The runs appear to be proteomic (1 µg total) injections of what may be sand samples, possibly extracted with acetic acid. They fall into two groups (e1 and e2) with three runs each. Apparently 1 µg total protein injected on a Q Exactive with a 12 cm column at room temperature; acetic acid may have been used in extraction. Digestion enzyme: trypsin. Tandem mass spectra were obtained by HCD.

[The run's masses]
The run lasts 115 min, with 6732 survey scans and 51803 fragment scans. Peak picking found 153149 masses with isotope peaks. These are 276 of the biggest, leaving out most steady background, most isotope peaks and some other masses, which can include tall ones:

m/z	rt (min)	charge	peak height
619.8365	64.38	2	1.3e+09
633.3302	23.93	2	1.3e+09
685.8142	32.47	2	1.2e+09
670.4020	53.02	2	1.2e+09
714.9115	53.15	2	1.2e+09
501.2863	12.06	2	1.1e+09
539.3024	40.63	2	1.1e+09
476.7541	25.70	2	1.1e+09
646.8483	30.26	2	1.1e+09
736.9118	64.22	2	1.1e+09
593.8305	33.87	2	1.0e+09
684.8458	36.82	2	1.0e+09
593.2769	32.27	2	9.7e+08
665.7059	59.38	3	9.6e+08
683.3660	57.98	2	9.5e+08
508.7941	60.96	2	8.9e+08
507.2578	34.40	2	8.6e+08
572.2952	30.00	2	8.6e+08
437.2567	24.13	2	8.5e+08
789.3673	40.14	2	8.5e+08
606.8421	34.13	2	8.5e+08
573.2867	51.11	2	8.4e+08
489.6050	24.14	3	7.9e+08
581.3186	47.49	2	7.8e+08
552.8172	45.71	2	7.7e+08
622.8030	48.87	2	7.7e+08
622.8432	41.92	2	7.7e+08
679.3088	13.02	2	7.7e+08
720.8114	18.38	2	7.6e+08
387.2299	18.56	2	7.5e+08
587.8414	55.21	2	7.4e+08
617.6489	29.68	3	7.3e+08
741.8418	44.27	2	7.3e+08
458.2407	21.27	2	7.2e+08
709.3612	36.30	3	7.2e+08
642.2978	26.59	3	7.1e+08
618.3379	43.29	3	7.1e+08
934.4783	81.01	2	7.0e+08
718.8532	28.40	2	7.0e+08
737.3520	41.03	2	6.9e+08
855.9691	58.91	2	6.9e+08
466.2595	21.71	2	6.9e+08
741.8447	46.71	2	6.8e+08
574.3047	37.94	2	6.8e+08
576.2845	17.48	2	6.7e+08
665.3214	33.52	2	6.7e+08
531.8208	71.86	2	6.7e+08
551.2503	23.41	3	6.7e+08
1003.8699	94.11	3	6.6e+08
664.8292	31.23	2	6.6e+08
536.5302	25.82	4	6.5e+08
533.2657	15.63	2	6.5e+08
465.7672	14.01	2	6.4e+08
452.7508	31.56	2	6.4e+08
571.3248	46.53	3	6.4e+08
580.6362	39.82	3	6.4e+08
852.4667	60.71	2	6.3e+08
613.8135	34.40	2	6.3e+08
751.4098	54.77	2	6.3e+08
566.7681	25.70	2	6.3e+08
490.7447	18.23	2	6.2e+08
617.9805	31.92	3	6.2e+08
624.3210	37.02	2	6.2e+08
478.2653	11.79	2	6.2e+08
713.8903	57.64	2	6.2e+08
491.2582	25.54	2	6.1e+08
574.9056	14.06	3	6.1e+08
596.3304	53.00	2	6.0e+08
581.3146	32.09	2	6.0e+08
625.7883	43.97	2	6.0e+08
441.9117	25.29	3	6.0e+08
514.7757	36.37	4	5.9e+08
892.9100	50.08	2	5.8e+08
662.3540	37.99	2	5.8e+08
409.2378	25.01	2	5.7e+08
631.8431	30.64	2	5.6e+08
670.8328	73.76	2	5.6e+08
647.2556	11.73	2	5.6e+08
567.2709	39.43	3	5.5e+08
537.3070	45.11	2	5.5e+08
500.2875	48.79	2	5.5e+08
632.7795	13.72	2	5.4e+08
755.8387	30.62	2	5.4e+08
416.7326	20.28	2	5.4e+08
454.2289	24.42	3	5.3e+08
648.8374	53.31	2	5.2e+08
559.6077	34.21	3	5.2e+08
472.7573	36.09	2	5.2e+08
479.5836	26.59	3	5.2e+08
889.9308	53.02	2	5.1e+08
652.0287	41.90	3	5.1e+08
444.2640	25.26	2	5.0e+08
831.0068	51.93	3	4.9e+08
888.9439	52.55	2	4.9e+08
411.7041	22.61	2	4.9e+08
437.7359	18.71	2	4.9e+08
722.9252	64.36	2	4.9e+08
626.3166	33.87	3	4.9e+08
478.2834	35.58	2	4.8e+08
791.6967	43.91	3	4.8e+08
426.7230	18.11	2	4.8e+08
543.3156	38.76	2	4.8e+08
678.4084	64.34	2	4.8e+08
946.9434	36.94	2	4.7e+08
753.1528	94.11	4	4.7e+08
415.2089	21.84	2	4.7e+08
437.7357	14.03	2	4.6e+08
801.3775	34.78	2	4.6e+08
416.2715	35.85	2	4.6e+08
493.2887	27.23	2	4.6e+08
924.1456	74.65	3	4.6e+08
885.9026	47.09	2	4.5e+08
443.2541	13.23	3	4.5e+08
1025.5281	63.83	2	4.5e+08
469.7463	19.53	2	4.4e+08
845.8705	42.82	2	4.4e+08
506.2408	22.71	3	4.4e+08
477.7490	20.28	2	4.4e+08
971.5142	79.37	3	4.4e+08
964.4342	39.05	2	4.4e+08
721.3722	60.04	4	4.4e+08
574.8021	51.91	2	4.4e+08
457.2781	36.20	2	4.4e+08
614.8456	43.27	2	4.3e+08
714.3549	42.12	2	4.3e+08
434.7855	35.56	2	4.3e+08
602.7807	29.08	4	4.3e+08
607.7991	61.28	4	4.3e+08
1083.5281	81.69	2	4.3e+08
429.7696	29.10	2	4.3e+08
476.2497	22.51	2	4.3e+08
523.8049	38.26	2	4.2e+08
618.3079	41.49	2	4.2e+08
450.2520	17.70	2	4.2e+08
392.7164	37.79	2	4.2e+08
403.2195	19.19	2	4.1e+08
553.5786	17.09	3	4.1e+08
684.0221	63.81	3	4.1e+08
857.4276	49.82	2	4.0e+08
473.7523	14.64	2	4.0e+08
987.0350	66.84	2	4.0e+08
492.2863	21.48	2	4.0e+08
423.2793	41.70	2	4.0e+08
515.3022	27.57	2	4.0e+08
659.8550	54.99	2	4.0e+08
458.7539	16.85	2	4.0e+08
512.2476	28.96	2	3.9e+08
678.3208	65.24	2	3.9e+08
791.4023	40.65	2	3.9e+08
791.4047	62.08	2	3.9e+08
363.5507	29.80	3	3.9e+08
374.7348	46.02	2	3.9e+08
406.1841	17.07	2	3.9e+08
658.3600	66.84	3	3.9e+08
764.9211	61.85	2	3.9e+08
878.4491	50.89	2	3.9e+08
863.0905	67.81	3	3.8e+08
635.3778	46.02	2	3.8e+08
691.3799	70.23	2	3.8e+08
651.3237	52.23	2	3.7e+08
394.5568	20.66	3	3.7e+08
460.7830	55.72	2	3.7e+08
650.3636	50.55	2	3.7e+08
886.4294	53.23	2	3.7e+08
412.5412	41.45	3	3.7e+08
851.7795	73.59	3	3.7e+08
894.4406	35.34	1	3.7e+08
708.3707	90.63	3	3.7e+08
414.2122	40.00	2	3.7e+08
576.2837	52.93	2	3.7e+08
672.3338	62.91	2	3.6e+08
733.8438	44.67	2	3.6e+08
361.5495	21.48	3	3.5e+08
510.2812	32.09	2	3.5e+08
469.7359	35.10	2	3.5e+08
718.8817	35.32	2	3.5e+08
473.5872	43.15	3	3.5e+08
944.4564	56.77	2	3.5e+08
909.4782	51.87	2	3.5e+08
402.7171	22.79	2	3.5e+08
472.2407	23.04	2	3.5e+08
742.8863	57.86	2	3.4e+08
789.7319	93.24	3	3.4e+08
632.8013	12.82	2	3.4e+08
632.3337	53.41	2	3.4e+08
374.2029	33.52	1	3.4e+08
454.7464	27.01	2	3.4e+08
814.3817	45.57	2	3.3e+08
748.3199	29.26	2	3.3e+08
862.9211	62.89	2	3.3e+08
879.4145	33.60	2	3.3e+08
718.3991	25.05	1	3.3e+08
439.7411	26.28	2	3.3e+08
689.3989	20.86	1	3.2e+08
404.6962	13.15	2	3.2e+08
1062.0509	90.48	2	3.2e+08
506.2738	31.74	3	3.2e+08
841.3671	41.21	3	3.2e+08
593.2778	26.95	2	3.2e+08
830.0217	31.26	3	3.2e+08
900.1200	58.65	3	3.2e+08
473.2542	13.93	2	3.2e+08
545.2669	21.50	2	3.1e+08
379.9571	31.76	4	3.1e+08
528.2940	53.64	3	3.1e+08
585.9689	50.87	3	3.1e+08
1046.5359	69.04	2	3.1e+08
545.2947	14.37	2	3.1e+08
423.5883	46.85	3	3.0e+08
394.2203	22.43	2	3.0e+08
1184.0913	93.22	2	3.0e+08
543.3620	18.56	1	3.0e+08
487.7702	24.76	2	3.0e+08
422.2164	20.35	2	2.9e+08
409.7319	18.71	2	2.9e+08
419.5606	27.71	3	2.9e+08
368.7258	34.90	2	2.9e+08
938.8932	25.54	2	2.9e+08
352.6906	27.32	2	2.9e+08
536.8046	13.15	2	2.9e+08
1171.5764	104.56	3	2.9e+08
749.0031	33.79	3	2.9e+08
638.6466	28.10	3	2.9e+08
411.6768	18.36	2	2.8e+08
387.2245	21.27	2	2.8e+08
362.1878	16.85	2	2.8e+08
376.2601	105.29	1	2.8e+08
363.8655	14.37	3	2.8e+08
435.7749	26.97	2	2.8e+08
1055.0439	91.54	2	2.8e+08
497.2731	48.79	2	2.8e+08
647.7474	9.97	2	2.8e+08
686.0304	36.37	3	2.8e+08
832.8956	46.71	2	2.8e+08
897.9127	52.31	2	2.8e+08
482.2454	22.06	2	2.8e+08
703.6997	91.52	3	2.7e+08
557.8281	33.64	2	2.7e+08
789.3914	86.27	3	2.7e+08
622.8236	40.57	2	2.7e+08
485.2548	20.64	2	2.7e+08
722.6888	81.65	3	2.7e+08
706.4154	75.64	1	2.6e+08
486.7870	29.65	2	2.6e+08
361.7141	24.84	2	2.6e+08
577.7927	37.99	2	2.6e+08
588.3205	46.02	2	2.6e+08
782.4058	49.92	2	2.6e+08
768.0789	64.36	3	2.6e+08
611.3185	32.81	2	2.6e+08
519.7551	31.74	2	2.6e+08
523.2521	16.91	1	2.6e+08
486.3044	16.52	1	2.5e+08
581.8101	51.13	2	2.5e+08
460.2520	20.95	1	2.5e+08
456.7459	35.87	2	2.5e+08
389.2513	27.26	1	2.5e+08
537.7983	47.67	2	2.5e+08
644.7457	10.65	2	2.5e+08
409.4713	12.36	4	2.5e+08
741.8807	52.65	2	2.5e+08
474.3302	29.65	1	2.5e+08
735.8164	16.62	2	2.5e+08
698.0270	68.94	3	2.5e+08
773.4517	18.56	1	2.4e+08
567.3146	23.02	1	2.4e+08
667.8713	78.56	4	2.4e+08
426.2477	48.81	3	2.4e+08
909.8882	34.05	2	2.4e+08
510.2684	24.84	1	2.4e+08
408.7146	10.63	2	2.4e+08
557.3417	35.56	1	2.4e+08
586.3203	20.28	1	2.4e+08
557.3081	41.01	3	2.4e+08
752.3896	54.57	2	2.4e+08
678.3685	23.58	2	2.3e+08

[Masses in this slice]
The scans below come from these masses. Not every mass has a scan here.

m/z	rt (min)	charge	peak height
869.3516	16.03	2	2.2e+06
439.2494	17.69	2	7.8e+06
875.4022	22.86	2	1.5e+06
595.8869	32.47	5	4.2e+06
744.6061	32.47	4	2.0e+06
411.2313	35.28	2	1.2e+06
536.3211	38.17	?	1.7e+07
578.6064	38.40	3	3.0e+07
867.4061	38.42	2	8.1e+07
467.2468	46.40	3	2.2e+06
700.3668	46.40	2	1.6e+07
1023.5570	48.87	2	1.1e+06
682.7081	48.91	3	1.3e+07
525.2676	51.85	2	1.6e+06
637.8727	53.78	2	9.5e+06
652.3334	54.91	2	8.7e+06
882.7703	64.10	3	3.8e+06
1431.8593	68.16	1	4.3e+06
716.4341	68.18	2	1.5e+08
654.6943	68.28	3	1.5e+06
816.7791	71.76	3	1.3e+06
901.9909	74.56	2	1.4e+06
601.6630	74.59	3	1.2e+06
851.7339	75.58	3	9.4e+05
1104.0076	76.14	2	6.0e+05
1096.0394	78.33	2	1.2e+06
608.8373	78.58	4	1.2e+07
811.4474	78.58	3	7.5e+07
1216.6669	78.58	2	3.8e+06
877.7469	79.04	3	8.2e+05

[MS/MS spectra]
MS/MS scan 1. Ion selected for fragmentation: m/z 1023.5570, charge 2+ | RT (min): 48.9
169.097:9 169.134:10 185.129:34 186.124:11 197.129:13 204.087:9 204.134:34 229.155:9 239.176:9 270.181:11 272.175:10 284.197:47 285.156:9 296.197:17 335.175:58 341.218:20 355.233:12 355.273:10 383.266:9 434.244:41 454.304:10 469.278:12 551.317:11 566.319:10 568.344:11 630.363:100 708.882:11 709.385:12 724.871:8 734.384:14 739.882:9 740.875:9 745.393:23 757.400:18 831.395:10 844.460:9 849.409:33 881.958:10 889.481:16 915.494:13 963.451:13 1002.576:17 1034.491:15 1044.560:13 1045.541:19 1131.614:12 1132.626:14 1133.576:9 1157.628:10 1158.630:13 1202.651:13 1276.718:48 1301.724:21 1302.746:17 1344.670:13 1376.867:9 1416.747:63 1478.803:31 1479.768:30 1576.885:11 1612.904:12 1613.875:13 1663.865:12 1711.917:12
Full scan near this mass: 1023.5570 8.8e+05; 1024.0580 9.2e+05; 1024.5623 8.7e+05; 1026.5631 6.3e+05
Peptide: IAVVANPSHLEAVDPVVMGK
Posterior probability: 99%
Ions assigned: 204.134 y2 | 335.175 y3 | 434.244 y4 | 630.363 y6 | 745.393 y7 | 844.460 y8 | 915.494 y9 | 1157.628 y11 | 739.882 y14++ | 1663.865 y16 | 881.958 y17++ | 185.129 b2 | 284.197 b3 | 383.266 b4 | 454.304 b5 | 568.344 b6 | 889.481 b9 | 1002.576 b10 | 1131.614 b11 | 566.319 b11++ | 1202.651 b12 | 1301.724 b13 | 1416.747 b14 | 708.882 b14++ | 757.400 b15++ | 1711.917 b17 | 186.124 y2-H2O | 551.317 b6-NH3 | 355.273 a4 | 169.134 internal-PV-CO | 197.129 internal-PV | 270.181 internal-AVV | 285.156 internal-VAN | 296.197 internal-PVV | 341.218 internal-AVVA | 709.385 b14++ isotope | 1132.626 b11 isotope | 1158.630 y11 isotope

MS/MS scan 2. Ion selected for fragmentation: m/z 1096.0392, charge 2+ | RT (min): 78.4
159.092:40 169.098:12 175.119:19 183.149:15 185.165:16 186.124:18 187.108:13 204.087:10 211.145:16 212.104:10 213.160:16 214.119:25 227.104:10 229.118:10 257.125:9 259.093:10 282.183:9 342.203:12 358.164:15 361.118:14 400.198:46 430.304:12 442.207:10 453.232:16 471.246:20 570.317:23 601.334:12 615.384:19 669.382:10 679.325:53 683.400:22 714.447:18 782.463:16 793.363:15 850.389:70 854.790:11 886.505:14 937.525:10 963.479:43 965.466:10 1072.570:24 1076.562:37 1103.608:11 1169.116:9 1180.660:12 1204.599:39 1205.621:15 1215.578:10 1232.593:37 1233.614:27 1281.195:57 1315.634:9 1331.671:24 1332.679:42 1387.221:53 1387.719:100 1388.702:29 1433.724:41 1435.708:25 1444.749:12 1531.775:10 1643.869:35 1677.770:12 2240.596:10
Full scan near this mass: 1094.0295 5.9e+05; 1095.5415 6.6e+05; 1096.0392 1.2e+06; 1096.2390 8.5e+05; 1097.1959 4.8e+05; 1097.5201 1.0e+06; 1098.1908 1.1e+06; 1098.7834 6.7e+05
Peptide: SVMDNPITQQLLGNPEFMR picked at isotope +1
Posterior probability: 90%
Close rivals: SVMDN[Deamidated]PITQQLLGNPEFMR (10%)
Deamidation and a 13C precursor both add about 1 Da.
Ions assigned (first sequence): 175.119 y1 | 453.232 y3 | 679.325 y5 | 793.363 y6 | 850.389 y7 | 963.479 y8 | 1076.562 y9 | 1204.599 y10 | 1332.679 y11 | 1433.724 y12 | 1643.869 y14 | 187.108 b2 | 1315.634 y11-NH3 | 169.098 b2-H2O | 361.118 internal-MDN

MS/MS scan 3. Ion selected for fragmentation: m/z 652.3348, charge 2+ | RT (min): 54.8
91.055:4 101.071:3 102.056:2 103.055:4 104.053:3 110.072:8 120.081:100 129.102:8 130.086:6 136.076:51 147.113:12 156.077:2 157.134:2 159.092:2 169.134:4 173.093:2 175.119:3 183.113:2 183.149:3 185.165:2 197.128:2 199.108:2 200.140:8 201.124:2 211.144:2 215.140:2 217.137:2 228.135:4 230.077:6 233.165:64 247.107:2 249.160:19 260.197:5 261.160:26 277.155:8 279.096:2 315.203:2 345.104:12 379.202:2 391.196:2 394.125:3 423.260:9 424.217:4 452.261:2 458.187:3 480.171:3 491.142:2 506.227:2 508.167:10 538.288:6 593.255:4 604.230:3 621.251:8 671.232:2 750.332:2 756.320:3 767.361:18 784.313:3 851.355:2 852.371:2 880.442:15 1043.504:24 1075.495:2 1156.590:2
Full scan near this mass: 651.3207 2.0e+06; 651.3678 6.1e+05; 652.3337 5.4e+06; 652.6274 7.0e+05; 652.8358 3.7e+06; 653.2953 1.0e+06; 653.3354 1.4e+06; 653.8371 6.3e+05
Peptide: FLYINDDYIK
Posterior probability: 99%
Ions assigned: 147.113 y1 | 260.197 y2 | 423.260 y3 | 538.288 y4 | 767.361 y6 | 880.442 y7 | 1043.504 y8 | 1156.590 y9 | 261.160 b2 | 129.102 y1-H2O | 130.086 y1-NH3 | 750.332 y6-NH3 | 233.165 a2 | 200.140 internal-IN-CO | 228.135 internal-IN | 230.077 internal-ND | 249.160 internal-LY-CO | 277.155 internal-LY | 279.096 internal-DY | 345.104 internal-NDD | 391.196 internal-YIN | 394.125 internal-DDY | 458.187 internal-INDD | 506.227 internal-YIND | 508.167 internal-NDDY | 120.081 F immonium | 136.076 Y immonium

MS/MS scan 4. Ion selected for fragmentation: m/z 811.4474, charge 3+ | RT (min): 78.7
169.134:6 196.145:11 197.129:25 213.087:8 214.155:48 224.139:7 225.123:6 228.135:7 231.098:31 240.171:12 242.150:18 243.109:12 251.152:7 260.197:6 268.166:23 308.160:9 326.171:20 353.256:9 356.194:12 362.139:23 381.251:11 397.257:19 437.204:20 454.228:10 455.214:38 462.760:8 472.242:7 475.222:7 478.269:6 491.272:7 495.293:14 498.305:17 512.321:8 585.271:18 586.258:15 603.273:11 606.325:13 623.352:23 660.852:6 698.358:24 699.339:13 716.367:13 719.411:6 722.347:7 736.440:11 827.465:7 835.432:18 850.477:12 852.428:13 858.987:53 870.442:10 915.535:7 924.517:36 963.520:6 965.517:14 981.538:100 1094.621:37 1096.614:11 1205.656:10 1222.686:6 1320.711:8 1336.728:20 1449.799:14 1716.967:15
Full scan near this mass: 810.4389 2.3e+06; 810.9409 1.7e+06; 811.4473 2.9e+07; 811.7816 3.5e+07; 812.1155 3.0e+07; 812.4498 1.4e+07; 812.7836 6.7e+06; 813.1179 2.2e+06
Peptide: QITEMLPGILNQLGPESLTHLK
Posterior probability: 99%
Ions assigned: 260.197 y2 | 397.257 y3 | 498.305 y4 | 827.465 y7 | 924.517 y8 | 462.760 y8++ | 981.538 y9 | 491.272 y9++ | 1094.621 y10 | 1222.686 y11 | 1336.728 y12 | 1449.799 y13 | 1716.967 y16 | 858.987 y16++ | 915.535 y17++ | 242.150 b2 | 472.242 b4 | 716.367 b6 | 870.442 b8 | 1096.614 b10 | 963.520 y9-H2O | 1205.656 y11-NH3 | 850.477 y16-NH3++ | 224.139 b2-H2O | 225.123 b2-NH3 | 326.171 b3-NH3 | 454.228 b4-H2O | 455.214 b4-NH3 | 585.271 b5-H2O | 586.258 b5-NH3 | 698.358 b6-H2O | 699.339 b6-NH3 | 852.428 b8-H2O | 965.517 b9-H2O | 1320.711 b12-H2O | 214.155 a2 | 213.087 internal-TE-H2O | 228.135 internal-LN | 231.098 internal-TE | 243.109 internal-NQ | 251.152 internal-HL | 268.166 internal-LPG | 356.194 internal-LNQ | 362.139 internal-TEM | 381.251 internal-LPGI | 475.222 internal-ITEM | 495.293 internal-PGILN | 623.352 internal-PGILNQ

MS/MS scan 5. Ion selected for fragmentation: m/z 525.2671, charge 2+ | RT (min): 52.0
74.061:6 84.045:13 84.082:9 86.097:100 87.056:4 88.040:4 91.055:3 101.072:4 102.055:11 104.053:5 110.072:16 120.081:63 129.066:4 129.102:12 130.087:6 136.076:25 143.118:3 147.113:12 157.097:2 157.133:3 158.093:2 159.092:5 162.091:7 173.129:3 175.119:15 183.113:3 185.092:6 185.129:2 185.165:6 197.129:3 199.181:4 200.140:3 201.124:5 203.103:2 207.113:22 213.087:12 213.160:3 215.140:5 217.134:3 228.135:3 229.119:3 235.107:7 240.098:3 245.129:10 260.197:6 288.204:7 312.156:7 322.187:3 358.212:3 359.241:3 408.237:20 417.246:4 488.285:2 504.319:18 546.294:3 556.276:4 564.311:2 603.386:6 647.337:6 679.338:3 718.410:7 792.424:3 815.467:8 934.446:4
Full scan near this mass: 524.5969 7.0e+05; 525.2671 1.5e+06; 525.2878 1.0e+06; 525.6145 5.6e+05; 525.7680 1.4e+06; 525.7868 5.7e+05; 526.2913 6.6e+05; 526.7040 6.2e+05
Peptide: no confident match

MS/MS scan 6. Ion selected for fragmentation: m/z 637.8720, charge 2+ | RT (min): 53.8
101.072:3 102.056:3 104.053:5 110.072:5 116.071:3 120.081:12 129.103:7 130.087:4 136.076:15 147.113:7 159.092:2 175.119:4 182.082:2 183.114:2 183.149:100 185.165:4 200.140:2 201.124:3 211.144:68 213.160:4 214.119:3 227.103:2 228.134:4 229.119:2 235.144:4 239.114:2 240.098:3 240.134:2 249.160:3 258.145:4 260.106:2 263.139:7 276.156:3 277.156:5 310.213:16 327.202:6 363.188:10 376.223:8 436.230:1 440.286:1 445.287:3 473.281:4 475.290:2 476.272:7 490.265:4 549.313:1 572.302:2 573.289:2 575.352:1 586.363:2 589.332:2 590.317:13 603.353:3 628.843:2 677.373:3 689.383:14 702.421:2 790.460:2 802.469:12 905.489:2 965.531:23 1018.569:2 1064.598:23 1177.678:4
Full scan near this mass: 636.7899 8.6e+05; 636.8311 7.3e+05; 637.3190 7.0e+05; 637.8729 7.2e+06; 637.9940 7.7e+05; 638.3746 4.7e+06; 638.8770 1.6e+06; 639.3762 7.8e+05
Peptide: PIVYLVNLSEK
Posterior probability: 99%
Ions assigned: 147.113 y1 | 276.156 y2 | 363.188 y3 | 476.272 y4 | 590.317 y5 | 689.383 y6 | 802.469 y7 | 965.531 y8 | 1064.598 y9 | 1177.678 y10 | 211.144 b2 | 310.213 b3 | 473.281 b4 | 586.363 b5 | 129.103 y1-H2O | 130.087 y1-NH3 | 258.145 y2-H2O | 572.302 y5-H2O | 573.289 y5-NH3 | 183.149 a2 | 183.114 internal-LS-H2O | 185.165 internal-IV-CO | 200.140 internal-NL-CO | 201.124 internal-LS | 213.160 internal-IV | 214.119 internal-VN | 228.134 internal-NL | 235.144 internal-VY-CO | 249.160 internal-YL-CO | 263.139 internal-VY | 277.156 internal-YL | 327.202 internal-LVN | 376.223 internal-IVY | 440.286 internal-LVNL | 475.290 internal-VYLV | 490.265 internal-YLVN | 102.056 E immonium | 136.076 Y immonium

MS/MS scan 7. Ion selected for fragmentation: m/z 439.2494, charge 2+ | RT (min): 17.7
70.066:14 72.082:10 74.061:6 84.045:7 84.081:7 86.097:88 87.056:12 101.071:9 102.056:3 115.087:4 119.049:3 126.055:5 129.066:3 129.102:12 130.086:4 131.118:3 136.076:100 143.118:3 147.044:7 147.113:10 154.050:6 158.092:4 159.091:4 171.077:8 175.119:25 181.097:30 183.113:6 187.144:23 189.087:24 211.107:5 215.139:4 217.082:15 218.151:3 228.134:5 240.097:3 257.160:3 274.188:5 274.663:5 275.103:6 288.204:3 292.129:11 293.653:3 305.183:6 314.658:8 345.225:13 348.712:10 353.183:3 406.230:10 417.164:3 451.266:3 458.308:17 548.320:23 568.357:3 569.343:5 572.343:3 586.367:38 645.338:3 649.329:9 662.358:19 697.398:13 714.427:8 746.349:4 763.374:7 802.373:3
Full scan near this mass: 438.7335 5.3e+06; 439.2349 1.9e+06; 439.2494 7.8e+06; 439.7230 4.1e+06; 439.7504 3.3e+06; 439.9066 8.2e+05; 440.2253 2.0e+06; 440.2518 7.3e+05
Peptide: YQQLAVR
Posterior probability: 99%
Ions assigned: 175.119 y1 | 274.188 y2 | 345.225 y3 | 458.308 y4 | 586.367 y5 | 714.427 y6 | 292.129 b2 | 158.092 y1-NH3 | 257.160 y2-NH3 | 569.343 y5-NH3 | 697.398 y6-NH3 | 275.103 b2-NH3 | 72.082 V immonium | 84.045 Q-NH3 immonium | 86.097 L/I immonium | 101.071 Q immonium | 136.076 Y immonium

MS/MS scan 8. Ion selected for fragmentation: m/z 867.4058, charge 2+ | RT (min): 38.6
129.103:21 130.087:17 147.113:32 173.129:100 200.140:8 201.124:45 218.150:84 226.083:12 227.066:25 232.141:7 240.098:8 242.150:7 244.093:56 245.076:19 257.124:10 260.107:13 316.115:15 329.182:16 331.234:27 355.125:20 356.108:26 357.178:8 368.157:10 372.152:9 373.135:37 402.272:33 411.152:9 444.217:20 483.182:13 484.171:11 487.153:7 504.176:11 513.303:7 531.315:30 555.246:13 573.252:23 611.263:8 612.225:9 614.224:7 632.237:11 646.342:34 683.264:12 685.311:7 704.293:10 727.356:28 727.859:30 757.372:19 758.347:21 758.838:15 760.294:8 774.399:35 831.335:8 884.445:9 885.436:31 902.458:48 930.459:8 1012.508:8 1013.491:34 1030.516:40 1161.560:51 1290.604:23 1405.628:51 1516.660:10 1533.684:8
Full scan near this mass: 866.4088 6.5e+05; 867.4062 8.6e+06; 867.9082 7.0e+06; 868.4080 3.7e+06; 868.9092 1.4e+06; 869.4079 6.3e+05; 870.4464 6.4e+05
Peptide: SLQDEMQQQDEAIAK
Posterior probability: 99%
Ions assigned: 147.113 y1 | 218.150 y2 | 331.234 y3 | 402.272 y4 | 531.315 y5 | 646.342 y6 | 774.399 y7 | 902.458 y8 | 1030.516 y9 | 1161.560 y10 | 1290.604 y11 | 1405.628 y12 | 1533.684 y13 | 201.124 b2 | 329.182 b3 | 573.252 b5 | 704.293 b6 | 1516.660 b13 | 129.103 y1-H2O | 130.087 y1-NH3 | 200.140 y2-H2O | 513.303 y5-H2O | 757.372 y7-NH3 | 884.445 y8-H2O | 885.436 y8-NH3 | 1012.508 y9-H2O | 1013.491 y9-NH3 | 758.347 y13-H2O++ | 758.838 y13-NH3++ | 555.246 b5-H2O | 173.129 a2 | 227.066 internal-DE-H2O | 242.150 internal-LQ | 244.093 internal-QD | 245.076 internal-DE | 257.124 internal-QQ | 260.107 internal-MQ | 316.115 internal-DEA | 355.125 internal-QDE-H2O | 357.178 internal-LQD | 372.152 internal-QQD | 373.135 internal-QDE | 504.176 internal-QDEM

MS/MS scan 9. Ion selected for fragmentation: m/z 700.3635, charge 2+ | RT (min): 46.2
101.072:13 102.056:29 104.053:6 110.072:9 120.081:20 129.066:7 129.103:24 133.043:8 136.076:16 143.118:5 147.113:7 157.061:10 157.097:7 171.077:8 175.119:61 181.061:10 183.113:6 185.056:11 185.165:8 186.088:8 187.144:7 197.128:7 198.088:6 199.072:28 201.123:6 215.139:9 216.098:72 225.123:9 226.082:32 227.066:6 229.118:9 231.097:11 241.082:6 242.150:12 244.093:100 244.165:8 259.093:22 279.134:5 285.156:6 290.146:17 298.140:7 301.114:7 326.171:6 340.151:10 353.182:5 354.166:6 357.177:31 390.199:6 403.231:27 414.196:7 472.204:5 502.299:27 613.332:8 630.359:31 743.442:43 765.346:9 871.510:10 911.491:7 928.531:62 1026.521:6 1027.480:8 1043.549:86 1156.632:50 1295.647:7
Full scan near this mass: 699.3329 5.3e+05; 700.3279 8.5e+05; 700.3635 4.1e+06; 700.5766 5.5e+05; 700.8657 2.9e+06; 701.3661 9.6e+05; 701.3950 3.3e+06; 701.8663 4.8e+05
Peptide: NELN[Deamidated]GQLQVLDR
Posterior probability: 99%
Ions assigned: 175.119 y1 | 290.146 y2 | 403.231 y3 | 502.299 y4 | 630.359 y5 | 743.442 y6 | 928.531 y8 | 1043.549 y9 | 1156.632 y10 | 244.093 b2 | 357.177 b3 | 472.204 b4 | 613.332 y5-NH3 | 911.491 y8-NH3 | 1026.521 y9-NH3 | 226.082 b2-H2O | 227.066 b2-NH3 | 340.151 b3-NH3 | 216.098 a2 | 186.088 internal-GQ | 201.123 internal-LN[Deamidated]-CO | 229.118 internal-LN[Deamidated] | 242.150 internal-QL | 301.114 internal-N[Deamidated]GQ | 414.196 internal-LN[Deamidated]GQ | 101.072 Q immonium | 102.056 E immonium

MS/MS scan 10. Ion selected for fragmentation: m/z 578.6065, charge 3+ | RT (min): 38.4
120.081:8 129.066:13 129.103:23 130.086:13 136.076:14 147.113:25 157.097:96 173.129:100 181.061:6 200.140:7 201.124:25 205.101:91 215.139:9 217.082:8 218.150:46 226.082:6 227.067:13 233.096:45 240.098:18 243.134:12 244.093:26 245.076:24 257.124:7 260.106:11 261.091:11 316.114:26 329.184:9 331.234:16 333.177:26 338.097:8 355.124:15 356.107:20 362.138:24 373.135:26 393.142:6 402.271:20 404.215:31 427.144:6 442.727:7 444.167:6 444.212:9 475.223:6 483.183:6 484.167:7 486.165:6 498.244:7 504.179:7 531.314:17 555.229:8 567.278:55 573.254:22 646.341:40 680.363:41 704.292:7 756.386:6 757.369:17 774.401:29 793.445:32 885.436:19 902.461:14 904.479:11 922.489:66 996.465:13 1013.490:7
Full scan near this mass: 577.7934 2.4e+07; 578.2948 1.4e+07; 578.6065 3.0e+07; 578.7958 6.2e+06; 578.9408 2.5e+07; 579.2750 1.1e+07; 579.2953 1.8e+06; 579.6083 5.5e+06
Same neutral mass as scan 8, at another charge and at about the same time. Shared peaks include scan 8's y1, y2, y3, y4, y5, y6, y7 and y8.
Peptide: SLQDEMQQQDEAIAK
Posterior probability: 99%
Ions assigned: 147.113 y1 | 218.150 y2 | 331.234 y3 | 402.271 y4 | 531.314 y5 | 646.341 y6 | 774.401 y7 | 902.461 y8 | 201.124 b2 | 329.184 b3 | 444.212 b4 | 573.254 b5 | 704.292 b6 | 129.103 y1-H2O | 130.086 y1-NH3 | 200.140 y2-H2O | 756.386 y7-H2O | 757.369 y7-NH3 | 885.436 y8-NH3 | 442.727 y8-H2O++ | 1013.490 y9-NH3 | 173.129 a2 | 316.114 internal-DEA | 355.124 internal-QDE-H2O | 373.135 internal-QDE | 504.179 internal-QDEM

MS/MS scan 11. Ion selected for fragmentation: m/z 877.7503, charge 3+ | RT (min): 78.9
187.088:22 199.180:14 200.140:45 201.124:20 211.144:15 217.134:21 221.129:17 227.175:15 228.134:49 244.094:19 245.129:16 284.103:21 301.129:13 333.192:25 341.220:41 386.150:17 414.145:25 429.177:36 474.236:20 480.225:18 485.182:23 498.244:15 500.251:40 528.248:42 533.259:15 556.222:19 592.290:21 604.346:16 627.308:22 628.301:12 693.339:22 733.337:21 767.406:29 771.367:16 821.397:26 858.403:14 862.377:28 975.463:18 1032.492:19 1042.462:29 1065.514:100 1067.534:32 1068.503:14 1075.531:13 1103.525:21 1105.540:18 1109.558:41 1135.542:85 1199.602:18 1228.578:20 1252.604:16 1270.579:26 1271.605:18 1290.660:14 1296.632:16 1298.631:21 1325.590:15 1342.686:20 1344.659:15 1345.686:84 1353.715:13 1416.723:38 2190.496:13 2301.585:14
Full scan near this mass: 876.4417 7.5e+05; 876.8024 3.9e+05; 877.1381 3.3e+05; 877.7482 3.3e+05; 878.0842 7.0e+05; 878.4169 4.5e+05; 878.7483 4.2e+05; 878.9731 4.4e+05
Peptide: EPYGVVGC[Carbamidomethyl]IGAWNYPFQTC[Carbamidomethyl]VWK
Posterior probability: 90%
Ions assigned: 333.192 y2 | 592.290 y4 | 693.339 y5 | 821.397 y6 | 1065.514 y8 | 533.259 y8++ | 1228.578 y9 | 862.377 b8 | 975.463 b9 | 1032.492 b10 | 1103.525 b11 | 1325.590 y10-NH3 | 429.177 b4-H2O | 528.248 b5-H2O | 627.308 b6-H2O | 1271.605 b12-H2O | 1075.531 a11 | 474.236 internal-PFQT | 733.337 internal-PFQTC[Carbamidomethyl]V

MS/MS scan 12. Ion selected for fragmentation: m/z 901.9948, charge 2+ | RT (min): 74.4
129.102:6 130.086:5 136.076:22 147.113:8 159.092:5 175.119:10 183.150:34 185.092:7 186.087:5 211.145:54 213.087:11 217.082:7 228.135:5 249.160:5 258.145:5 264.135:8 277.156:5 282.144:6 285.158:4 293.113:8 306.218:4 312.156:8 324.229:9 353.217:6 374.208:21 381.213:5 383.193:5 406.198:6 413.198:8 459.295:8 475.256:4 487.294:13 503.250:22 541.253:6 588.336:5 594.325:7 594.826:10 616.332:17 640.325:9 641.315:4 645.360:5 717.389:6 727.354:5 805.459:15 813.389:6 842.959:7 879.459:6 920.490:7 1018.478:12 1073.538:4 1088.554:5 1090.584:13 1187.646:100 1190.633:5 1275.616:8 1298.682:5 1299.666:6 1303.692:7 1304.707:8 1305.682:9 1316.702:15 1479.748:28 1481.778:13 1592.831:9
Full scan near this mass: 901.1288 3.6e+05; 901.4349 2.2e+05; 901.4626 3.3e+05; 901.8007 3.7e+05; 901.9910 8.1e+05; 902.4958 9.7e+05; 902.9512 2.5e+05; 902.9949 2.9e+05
Peptide: LPIYEPGLDEIVFAAR
Posterior probability: 90%
Ions assigned: 175.119 y1 | 805.459 y7 | 920.490 y8 | 1090.584 y10 | 1187.646 y11 | 594.325 y11++ | 1316.702 y12 | 1479.748 y13 | 1592.831 y14 | 211.145 b2 | 324.229 b3 | 487.294 b4 | 616.332 b5 | 1298.682 y12-H2O | 1299.666 y12-NH3 | 306.218 b3-H2O | 183.150 a2 | 459.295 a4 | 588.336 a5 | 249.160 internal-IY-CO | 277.156 internal-IY | 293.113 internal-YE | 374.208 internal-PIY | 383.193 internal-PGLD | 406.198 internal-IYE | 503.250 internal-PIYE | 136.076 Y immonium | 594.826 y11++ isotope

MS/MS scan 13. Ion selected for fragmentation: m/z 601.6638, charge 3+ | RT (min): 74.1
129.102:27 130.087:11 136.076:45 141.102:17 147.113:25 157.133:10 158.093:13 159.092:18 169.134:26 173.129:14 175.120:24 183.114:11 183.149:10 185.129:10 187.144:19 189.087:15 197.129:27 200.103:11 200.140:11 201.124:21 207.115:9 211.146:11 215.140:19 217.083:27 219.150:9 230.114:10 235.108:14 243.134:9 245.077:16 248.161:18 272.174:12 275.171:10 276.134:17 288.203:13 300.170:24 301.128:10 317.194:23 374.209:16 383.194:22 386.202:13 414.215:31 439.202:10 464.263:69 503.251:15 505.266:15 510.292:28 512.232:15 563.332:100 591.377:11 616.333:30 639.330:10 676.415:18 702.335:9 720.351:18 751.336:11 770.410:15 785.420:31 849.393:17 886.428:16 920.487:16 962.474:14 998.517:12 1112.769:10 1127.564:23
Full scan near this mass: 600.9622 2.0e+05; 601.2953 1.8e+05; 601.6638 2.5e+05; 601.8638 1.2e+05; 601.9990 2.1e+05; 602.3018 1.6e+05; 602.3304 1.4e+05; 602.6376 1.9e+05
Same neutral mass as scan 12, in a different charge state and at about the same time. Shared peaks include that scan's b2, b5, y1 and y8.
Peptide: LPIYEPGLDEIVFAAR
Posterior probability: 99%
Ions assigned: 175.120 y1 | 317.194 y3 | 464.263 y4 | 563.332 y5 | 676.415 y6 | 920.487 y8 | 211.146 b2 | 616.333 b5 | 770.410 b7 | 998.517 b9 | 1127.564 b10 | 158.093 y1-NH3 | 300.170 y3-NH3 | 183.149 a2 | 374.209 internal-PIY | 383.194 internal-PGLD | 503.251 internal-PIYE | 136.076 Y immonium

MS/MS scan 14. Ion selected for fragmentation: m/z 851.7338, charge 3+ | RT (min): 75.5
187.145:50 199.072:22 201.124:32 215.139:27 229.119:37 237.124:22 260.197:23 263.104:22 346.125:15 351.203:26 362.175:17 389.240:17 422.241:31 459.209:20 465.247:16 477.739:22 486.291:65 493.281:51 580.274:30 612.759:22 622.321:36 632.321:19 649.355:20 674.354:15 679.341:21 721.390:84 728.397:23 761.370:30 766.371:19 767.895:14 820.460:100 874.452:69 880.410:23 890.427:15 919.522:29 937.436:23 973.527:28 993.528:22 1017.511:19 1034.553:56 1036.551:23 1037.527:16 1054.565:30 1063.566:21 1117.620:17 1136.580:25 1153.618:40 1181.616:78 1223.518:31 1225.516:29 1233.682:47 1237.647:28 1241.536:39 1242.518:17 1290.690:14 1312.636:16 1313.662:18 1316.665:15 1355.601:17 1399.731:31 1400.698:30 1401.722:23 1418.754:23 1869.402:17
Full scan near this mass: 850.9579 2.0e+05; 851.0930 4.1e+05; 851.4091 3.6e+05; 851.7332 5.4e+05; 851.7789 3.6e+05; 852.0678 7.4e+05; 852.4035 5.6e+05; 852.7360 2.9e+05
Peptide: VEVHDVSNGC[Carbamidomethyl]GSMFDVVVEAAGFK
Posterior probability: 99%
Ions assigned: 351.203 y3 | 422.241 y4 | 493.281 y5 | 622.321 y6 | 721.390 y7 | 820.460 y8 | 919.522 y9 | 1034.553 y10 | 1181.616 y11 | 229.119 b2 | 465.247 b4 | 580.274 b5 | 679.341 b6 | 766.371 b7 | 880.410 b8 | 937.436 b9 | 1241.536 b12 | 1017.511 y10-NH3 | 1223.518 b12-H2O | 612.759 b12-NH3++ | 201.124 a2 | 263.104 internal-FD | 362.175 internal-FDV
Another precursor seems to contribute: DTELIRPQTVYTYVLENEELK, 3+, precursor 851.78. Ions: 260.197 y2 | 346.125 b3 | 389.240 y3 | 459.209 b4 | 632.321 y5 | 728.397 b6 | 761.370 y6 | 874.452 y7 | 973.527 y8 | 1136.580 y9 | 1153.618 b10 | 1400.698 y11

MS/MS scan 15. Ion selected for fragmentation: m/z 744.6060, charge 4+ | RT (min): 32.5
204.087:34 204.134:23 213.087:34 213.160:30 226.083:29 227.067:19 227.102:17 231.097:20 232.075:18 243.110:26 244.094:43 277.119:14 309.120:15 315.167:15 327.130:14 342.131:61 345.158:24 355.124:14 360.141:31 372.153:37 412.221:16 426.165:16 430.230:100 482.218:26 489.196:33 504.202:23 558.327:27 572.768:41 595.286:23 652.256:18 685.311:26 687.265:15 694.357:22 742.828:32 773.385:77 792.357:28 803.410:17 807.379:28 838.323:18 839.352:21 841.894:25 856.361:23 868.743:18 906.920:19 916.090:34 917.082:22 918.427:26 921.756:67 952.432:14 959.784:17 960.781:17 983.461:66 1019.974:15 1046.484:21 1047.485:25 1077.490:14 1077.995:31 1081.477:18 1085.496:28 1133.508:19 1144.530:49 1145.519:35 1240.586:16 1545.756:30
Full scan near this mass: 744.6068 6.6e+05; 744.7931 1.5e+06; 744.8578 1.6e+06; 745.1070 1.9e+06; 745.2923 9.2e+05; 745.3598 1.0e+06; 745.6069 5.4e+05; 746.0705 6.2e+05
Peptide: VIC[Carbamidomethyl]AIHQN[Deamidated]GGLEVVDEGHC[Carbamidomethyl]QAEKPEGK
Posterior probability: 95%
Ions assigned: 204.134 y2 | 430.230 y4 | 558.327 y5 | 1046.484 y9 | 1240.586 y11 | 685.311 y12++ | 742.828 y13++ | 792.357 y14++ | 841.894 y15++ | 1019.974 y19++ | 1077.490 y20++ | 921.756 y25+++ | 213.160 b2 | 315.167 y3-H2O | 412.221 y4-H2O | 345.158 internal-IC[Carbamidomethyl]A | 482.218 internal-C[Carbamidomethyl]AIH | 1047.485 y9 isotope | 1077.995 y20++ isotope

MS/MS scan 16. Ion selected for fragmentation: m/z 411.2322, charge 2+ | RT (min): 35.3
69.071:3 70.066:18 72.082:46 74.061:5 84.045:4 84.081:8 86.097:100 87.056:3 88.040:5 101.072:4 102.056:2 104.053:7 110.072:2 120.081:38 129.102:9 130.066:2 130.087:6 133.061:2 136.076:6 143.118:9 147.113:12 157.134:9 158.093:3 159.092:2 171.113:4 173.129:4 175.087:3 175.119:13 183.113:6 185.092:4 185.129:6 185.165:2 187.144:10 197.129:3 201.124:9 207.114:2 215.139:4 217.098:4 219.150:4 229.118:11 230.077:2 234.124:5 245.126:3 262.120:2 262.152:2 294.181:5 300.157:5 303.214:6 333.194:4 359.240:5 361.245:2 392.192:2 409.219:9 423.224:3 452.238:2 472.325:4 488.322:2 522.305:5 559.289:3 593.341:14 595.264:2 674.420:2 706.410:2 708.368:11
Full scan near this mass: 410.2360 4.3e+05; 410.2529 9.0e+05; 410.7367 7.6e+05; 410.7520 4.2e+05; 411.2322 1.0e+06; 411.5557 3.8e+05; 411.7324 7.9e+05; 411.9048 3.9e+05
Peptide: LDALFSR
Posterior probability: 99%
Ions assigned: 175.119 y1 | 262.152 y2 | 409.219 y3 | 522.305 y4 | 593.341 y5 | 708.368 y6 | 229.118 b2 | 300.157 b3 | 158.093 y1-NH3 | 245.126 y2-NH3 | 392.192 y3-NH3 | 201.124 a2 | 157.134 internal-AL-CO | 185.129 internal-AL | 86.097 L/I immonium | 88.040 D immonium | 120.081 F immonium

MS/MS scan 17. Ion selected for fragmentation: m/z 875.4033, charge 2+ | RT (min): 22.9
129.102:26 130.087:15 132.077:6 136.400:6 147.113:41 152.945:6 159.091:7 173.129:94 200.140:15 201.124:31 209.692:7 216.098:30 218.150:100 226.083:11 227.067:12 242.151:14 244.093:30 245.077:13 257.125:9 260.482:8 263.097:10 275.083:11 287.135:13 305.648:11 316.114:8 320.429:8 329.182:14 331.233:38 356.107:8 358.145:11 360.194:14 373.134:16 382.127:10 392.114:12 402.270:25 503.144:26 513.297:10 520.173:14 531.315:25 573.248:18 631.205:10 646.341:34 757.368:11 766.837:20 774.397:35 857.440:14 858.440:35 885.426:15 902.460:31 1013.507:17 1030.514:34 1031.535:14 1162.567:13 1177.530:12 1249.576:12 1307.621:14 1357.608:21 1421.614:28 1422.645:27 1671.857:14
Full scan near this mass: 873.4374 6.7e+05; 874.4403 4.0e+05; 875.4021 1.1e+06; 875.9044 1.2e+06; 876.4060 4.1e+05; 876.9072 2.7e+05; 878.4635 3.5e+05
Relative to scan 10, the neutral mass is about 15.99 Da heavier. The peaks in common include that scan's y1, y2, y3, y4, y5, y6, y7 and y8.
Peptide: SLQDEM[Oxidation]QQQDEAIAK
Posterior probability: 99%
Ions assigned: 147.113 y1 | 218.150 y2 | 331.233 y3 | 402.270 y4 | 531.315 y5 | 646.341 y6 | 774.397 y7 | 902.460 y8 | 1030.514 y9 | 1421.614 y12 | 201.124 b2 | 329.182 b3 | 573.248 b5 | 129.102 y1-H2O | 130.087 y1-NH3 | 200.140 y2-H2O | 513.297 y5-H2O | 757.368 y7-NH3 | 885.426 y8-NH3 | 766.837 y13-NH3++ | 173.129 a2 | 216.098 internal-QD-CO | 227.067 internal-DE-H2O | 242.151 internal-LQ | 244.093 internal-QD | 245.077 internal-DE | 257.125 internal-QQ | 316.114 internal-DEA | 373.134 internal-QDE | 392.114 internal-DEM[Oxidation] | 520.173 internal-QDEM[Oxidation]

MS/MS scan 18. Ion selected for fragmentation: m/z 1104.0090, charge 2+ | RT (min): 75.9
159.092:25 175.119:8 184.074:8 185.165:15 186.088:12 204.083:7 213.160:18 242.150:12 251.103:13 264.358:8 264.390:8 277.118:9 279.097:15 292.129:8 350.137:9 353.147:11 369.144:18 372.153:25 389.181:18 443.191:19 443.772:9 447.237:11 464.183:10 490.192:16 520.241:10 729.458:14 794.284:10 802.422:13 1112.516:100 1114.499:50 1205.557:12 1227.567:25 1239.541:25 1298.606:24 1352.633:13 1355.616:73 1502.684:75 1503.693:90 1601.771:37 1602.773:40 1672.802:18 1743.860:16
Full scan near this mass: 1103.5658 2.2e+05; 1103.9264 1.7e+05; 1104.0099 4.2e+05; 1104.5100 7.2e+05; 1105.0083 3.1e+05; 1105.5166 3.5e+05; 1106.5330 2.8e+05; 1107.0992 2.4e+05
Peptide: YDGQAAVFGWPYQEC[Carbamidomethyl]LFR
Posterior probability: 99%
Ions assigned: 175.119 y1 | 1112.516 y8 | 1298.606 y9 | 1502.684 y11 | 1601.771 y12 | 1672.802 y13 | 1743.860 y14 | 279.097 b2 | 464.183 b4 | 1355.616 b12 | 251.103 a2 | 186.088 internal-GQ | 242.150 internal-AAV | 292.129 internal-YQ | 372.153 internal-DGQA | 389.181 internal-PYQ | 159.092 W immonium | 1503.693 y11 isotope | 1602.773 y12 isotope

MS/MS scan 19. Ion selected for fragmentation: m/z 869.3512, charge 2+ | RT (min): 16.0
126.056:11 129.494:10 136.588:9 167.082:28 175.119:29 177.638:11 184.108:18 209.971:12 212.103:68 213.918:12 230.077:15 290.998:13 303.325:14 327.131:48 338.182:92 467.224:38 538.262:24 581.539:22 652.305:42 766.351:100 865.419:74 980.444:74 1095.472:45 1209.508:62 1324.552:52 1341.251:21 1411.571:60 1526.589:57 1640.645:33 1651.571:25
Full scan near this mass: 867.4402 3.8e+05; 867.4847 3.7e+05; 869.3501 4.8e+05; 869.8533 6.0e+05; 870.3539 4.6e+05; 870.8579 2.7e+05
Peptide: PNDSDNDDVNNAEYR
Posterior probability: 99%
Ions assigned: 175.119 y1 | 338.182 y2 | 467.224 y3 | 538.262 y4 | 652.305 y5 | 766.351 y6 | 865.419 y7 | 980.444 y8 | 1095.472 y9 | 1209.508 y10 | 1324.552 y11 | 1411.571 y12 | 1526.589 y13 | 1640.645 y14 | 212.103 b2 | 327.131 b3 | 184.108 a2 | 230.077 internal-ND

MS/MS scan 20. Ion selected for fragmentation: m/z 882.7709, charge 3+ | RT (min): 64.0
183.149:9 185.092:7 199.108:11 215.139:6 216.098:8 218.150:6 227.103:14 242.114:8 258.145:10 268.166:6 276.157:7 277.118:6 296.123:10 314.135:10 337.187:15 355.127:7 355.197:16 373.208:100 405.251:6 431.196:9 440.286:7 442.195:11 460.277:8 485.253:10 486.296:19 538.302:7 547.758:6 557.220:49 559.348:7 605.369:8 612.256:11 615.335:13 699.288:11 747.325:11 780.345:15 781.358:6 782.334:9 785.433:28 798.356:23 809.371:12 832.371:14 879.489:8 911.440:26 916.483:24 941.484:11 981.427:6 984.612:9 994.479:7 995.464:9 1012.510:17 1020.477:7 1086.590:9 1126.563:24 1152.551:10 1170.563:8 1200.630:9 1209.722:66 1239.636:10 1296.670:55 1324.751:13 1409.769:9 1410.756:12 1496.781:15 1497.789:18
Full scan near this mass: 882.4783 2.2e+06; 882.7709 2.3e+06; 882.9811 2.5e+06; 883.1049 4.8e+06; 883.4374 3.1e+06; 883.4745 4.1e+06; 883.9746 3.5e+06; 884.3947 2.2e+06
Peptide: SQMHQSVITGTFENGLMGIEIPEK
Posterior probability: 99%
Ions assigned: 276.157 y2 | 373.208 y3 | 486.296 y4 | 615.335 y5 | 785.433 y7 | 916.483 y8 | 1086.590 y10 | 1200.630 y11 | 216.098 b2 | 612.256 b5 | 699.288 b6 | 798.356 b7 | 911.440 b8 | 1170.563 b11 | 809.371 b15++ | 258.145 y2-H2O | 355.197 y3-H2O | 780.345 b7-H2O | 994.479 b9-H2O | 995.464 b9-NH3 | 1152.551 b11-H2O | 431.196 internal-MGIE

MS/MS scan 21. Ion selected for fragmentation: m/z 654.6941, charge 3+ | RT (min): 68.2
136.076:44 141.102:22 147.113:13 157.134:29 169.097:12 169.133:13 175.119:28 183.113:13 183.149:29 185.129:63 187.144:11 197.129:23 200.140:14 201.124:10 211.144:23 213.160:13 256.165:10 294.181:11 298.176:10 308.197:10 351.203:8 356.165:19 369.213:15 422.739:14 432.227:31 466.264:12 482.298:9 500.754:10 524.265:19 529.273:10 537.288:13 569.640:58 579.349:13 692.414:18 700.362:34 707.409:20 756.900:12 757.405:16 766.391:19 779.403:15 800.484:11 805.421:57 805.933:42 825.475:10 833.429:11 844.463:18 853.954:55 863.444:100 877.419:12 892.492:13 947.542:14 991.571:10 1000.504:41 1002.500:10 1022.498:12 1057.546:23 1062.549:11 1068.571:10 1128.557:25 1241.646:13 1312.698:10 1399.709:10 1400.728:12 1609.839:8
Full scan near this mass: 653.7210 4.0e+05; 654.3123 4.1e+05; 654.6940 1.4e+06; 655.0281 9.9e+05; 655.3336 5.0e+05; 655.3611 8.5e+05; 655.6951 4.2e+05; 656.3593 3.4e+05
Peptide: IAAPPLSAIQHPLEMFAR
Posterior probability: 99%
Ions assigned: 175.119 y1 | 524.265 y4 | 766.391 y6 | 863.444 y7 | 432.227 y7++ | 1000.504 y8 | 500.754 y8++ | 1128.557 y9 | 1241.646 y10 | 1399.709 y12 | 700.362 y12++ | 756.900 y13++ | 1609.839 y14 | 805.421 y14++ | 853.954 y15++ | 569.640 y15+++ | 185.129 b2 | 256.165 b3 | 157.134 a2 | 141.102 internal-AP-CO | 169.097 internal-AP | 183.113 internal-LS-H2O | 183.149 internal-PL-CO | 201.124 internal-LS | 211.144 internal-PL | 298.176 internal-PLS | 308.197 internal-PPL | 369.213 internal-PLSA | 466.264 internal-PPLSA | 482.298 internal-PLSAI | 579.349 internal-PPLSAI | 757.405 y13++ isotope

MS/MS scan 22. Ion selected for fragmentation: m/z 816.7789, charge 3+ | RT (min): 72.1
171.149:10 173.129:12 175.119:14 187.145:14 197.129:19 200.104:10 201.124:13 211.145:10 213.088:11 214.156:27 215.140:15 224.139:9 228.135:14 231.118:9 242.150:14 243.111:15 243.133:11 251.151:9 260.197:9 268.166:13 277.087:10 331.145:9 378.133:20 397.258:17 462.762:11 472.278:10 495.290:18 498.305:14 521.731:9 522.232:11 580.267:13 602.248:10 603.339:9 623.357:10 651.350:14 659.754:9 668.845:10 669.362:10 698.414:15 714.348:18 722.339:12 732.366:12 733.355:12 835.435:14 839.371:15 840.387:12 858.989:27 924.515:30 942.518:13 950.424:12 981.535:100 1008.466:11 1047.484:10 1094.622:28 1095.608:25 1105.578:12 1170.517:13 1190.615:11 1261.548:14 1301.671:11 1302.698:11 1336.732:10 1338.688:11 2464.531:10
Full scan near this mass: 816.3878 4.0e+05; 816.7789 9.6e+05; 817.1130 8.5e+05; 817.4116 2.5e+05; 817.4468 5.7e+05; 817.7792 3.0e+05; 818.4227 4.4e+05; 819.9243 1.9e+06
Against scan 4, this peptide measures about 15.99 Da heavier. Shared peaks include scan 4's y3, y4, y8, y8++, y9, y10, y12 and y16++. Shifted by that mass: scan 4's b6 to 732.366.
Peptide: QITEM[Oxidation]LPGILNQLGPESLTHLK
Posterior probability: 90%
Ions assigned: 260.197 y2 | 397.258 y3 | 498.305 y4 | 698.414 y6 | 924.515 y8 | 462.762 y8++ | 981.535 y9 | 1094.622 y10 | 1336.732 y12 | 858.989 y16++ | 242.150 b2 | 732.366 b6 | 224.139 b2-H2O | 602.248 b5-NH3 | 714.348 b6-H2O | 214.156 a2 | 268.166 internal-LPG | 378.133 internal-TEM[Oxidation] | 495.290 internal-PGILN | 623.357 internal-PGILNQ

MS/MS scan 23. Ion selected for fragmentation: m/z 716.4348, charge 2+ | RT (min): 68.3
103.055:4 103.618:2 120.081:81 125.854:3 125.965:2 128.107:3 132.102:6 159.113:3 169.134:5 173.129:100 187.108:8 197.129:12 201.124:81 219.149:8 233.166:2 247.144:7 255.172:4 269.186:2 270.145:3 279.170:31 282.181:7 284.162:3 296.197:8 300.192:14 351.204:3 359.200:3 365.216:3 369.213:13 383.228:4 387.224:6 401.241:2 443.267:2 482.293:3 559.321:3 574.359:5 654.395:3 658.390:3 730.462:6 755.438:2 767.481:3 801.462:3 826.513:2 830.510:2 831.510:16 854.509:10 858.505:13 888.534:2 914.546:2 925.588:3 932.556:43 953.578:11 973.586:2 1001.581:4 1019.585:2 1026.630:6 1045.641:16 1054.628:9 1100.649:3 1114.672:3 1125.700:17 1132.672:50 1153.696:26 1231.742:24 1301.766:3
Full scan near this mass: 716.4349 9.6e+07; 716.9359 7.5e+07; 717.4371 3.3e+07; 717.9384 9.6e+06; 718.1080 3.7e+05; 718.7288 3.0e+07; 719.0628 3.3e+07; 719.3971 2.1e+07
Peptide: SIVSLTTRPVVFL
Posterior probability: 99%
Ions assigned: 132.102 y1 | 279.170 y2 | 574.359 y5 | 730.462 y6 | 831.510 y7 | 932.556 y8 | 1045.641 y9 | 1132.672 y10 | 1231.742 y11 | 201.124 b2 | 300.192 b3 | 387.224 b4 | 858.505 b8 | 1054.628 b10 | 1153.696 b11 | 914.546 y8-H2O | 1114.672 y10-H2O | 282.181 b3-H2O | 369.213 b4-H2O | 482.293 b5-H2O | 173.129 a2 | 830.510 a8 | 1026.630 a10 | 1125.700 a11 | 159.113 internal-VS-CO | 169.134 internal-PV-CO | 187.108 internal-VS | 197.129 internal-PV | 219.149 internal-VF-CO | 247.144 internal-VF | 296.197 internal-PVV | 401.241 internal-VSLT | 443.267 internal-PVVF | 120.081 F immonium

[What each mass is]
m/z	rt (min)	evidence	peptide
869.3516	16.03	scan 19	PNDSDNDDVNNAEYR
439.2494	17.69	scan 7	YQQLAVR
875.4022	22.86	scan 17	SLQDEM[Oxidation]QQQDEAIAK
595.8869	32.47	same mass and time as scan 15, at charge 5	VIC[Carbamidomethyl]AIHQN[Deamidated]GGLEVVDEGHC[Carbamidomethyl]QAEKPEGK
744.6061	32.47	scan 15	VIC[Carbamidomethyl]AIHQN[Deamidated]GGLEVVDEGHC[Carbamidomethyl]QAEKPEGK
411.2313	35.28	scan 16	LDALFSR
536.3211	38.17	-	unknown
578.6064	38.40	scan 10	SLQDEMQQQDEAIAK
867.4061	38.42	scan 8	SLQDEMQQQDEAIAK
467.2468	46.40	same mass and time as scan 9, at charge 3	NELN[Deamidated]GQLQVLDR
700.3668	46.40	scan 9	NELN[Deamidated]GQLQVLDR
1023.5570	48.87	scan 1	IAVVANPSHLEAVDPVVMGK
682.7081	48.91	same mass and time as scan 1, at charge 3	IAVVANPSHLEAVDPVVMGK
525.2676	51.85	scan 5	unknown
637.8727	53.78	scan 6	PIVYLVNLSEK
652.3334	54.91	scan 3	FLYINDDYIK
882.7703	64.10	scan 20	SQMHQSVITGTFENGLMGIEIPEK
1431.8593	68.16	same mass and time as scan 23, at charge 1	SIVSLTTRPVVFL
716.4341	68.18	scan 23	SIVSLTTRPVVFL
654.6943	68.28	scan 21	IAAPPLSAIQHPLEMFAR
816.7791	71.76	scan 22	QITEM[Oxidation]LPGILNQLGPESLTHLK
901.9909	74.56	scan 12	LPIYEPGLDEIVFAAR
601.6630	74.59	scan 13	LPIYEPGLDEIVFAAR
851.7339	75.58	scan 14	VEVHDVSNGC[Carbamidomethyl]GSMFDVVVEAAGFK
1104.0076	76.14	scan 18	YDGQAAVFGWPYQEC[Carbamidomethyl]LFR
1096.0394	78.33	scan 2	SVMDNPITQQLLGNPEFMR picked at isotope +1
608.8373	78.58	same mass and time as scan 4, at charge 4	QITEMLPGILNQLGPESLTHLK
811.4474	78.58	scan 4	QITEMLPGILNQLGPESLTHLK
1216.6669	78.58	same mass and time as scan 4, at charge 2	QITEMLPGILNQLGPESLTHLK
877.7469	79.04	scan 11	EPYGVVGC[Carbamidomethyl]IGAWNYPFQTC[Carbamidomethyl]VWK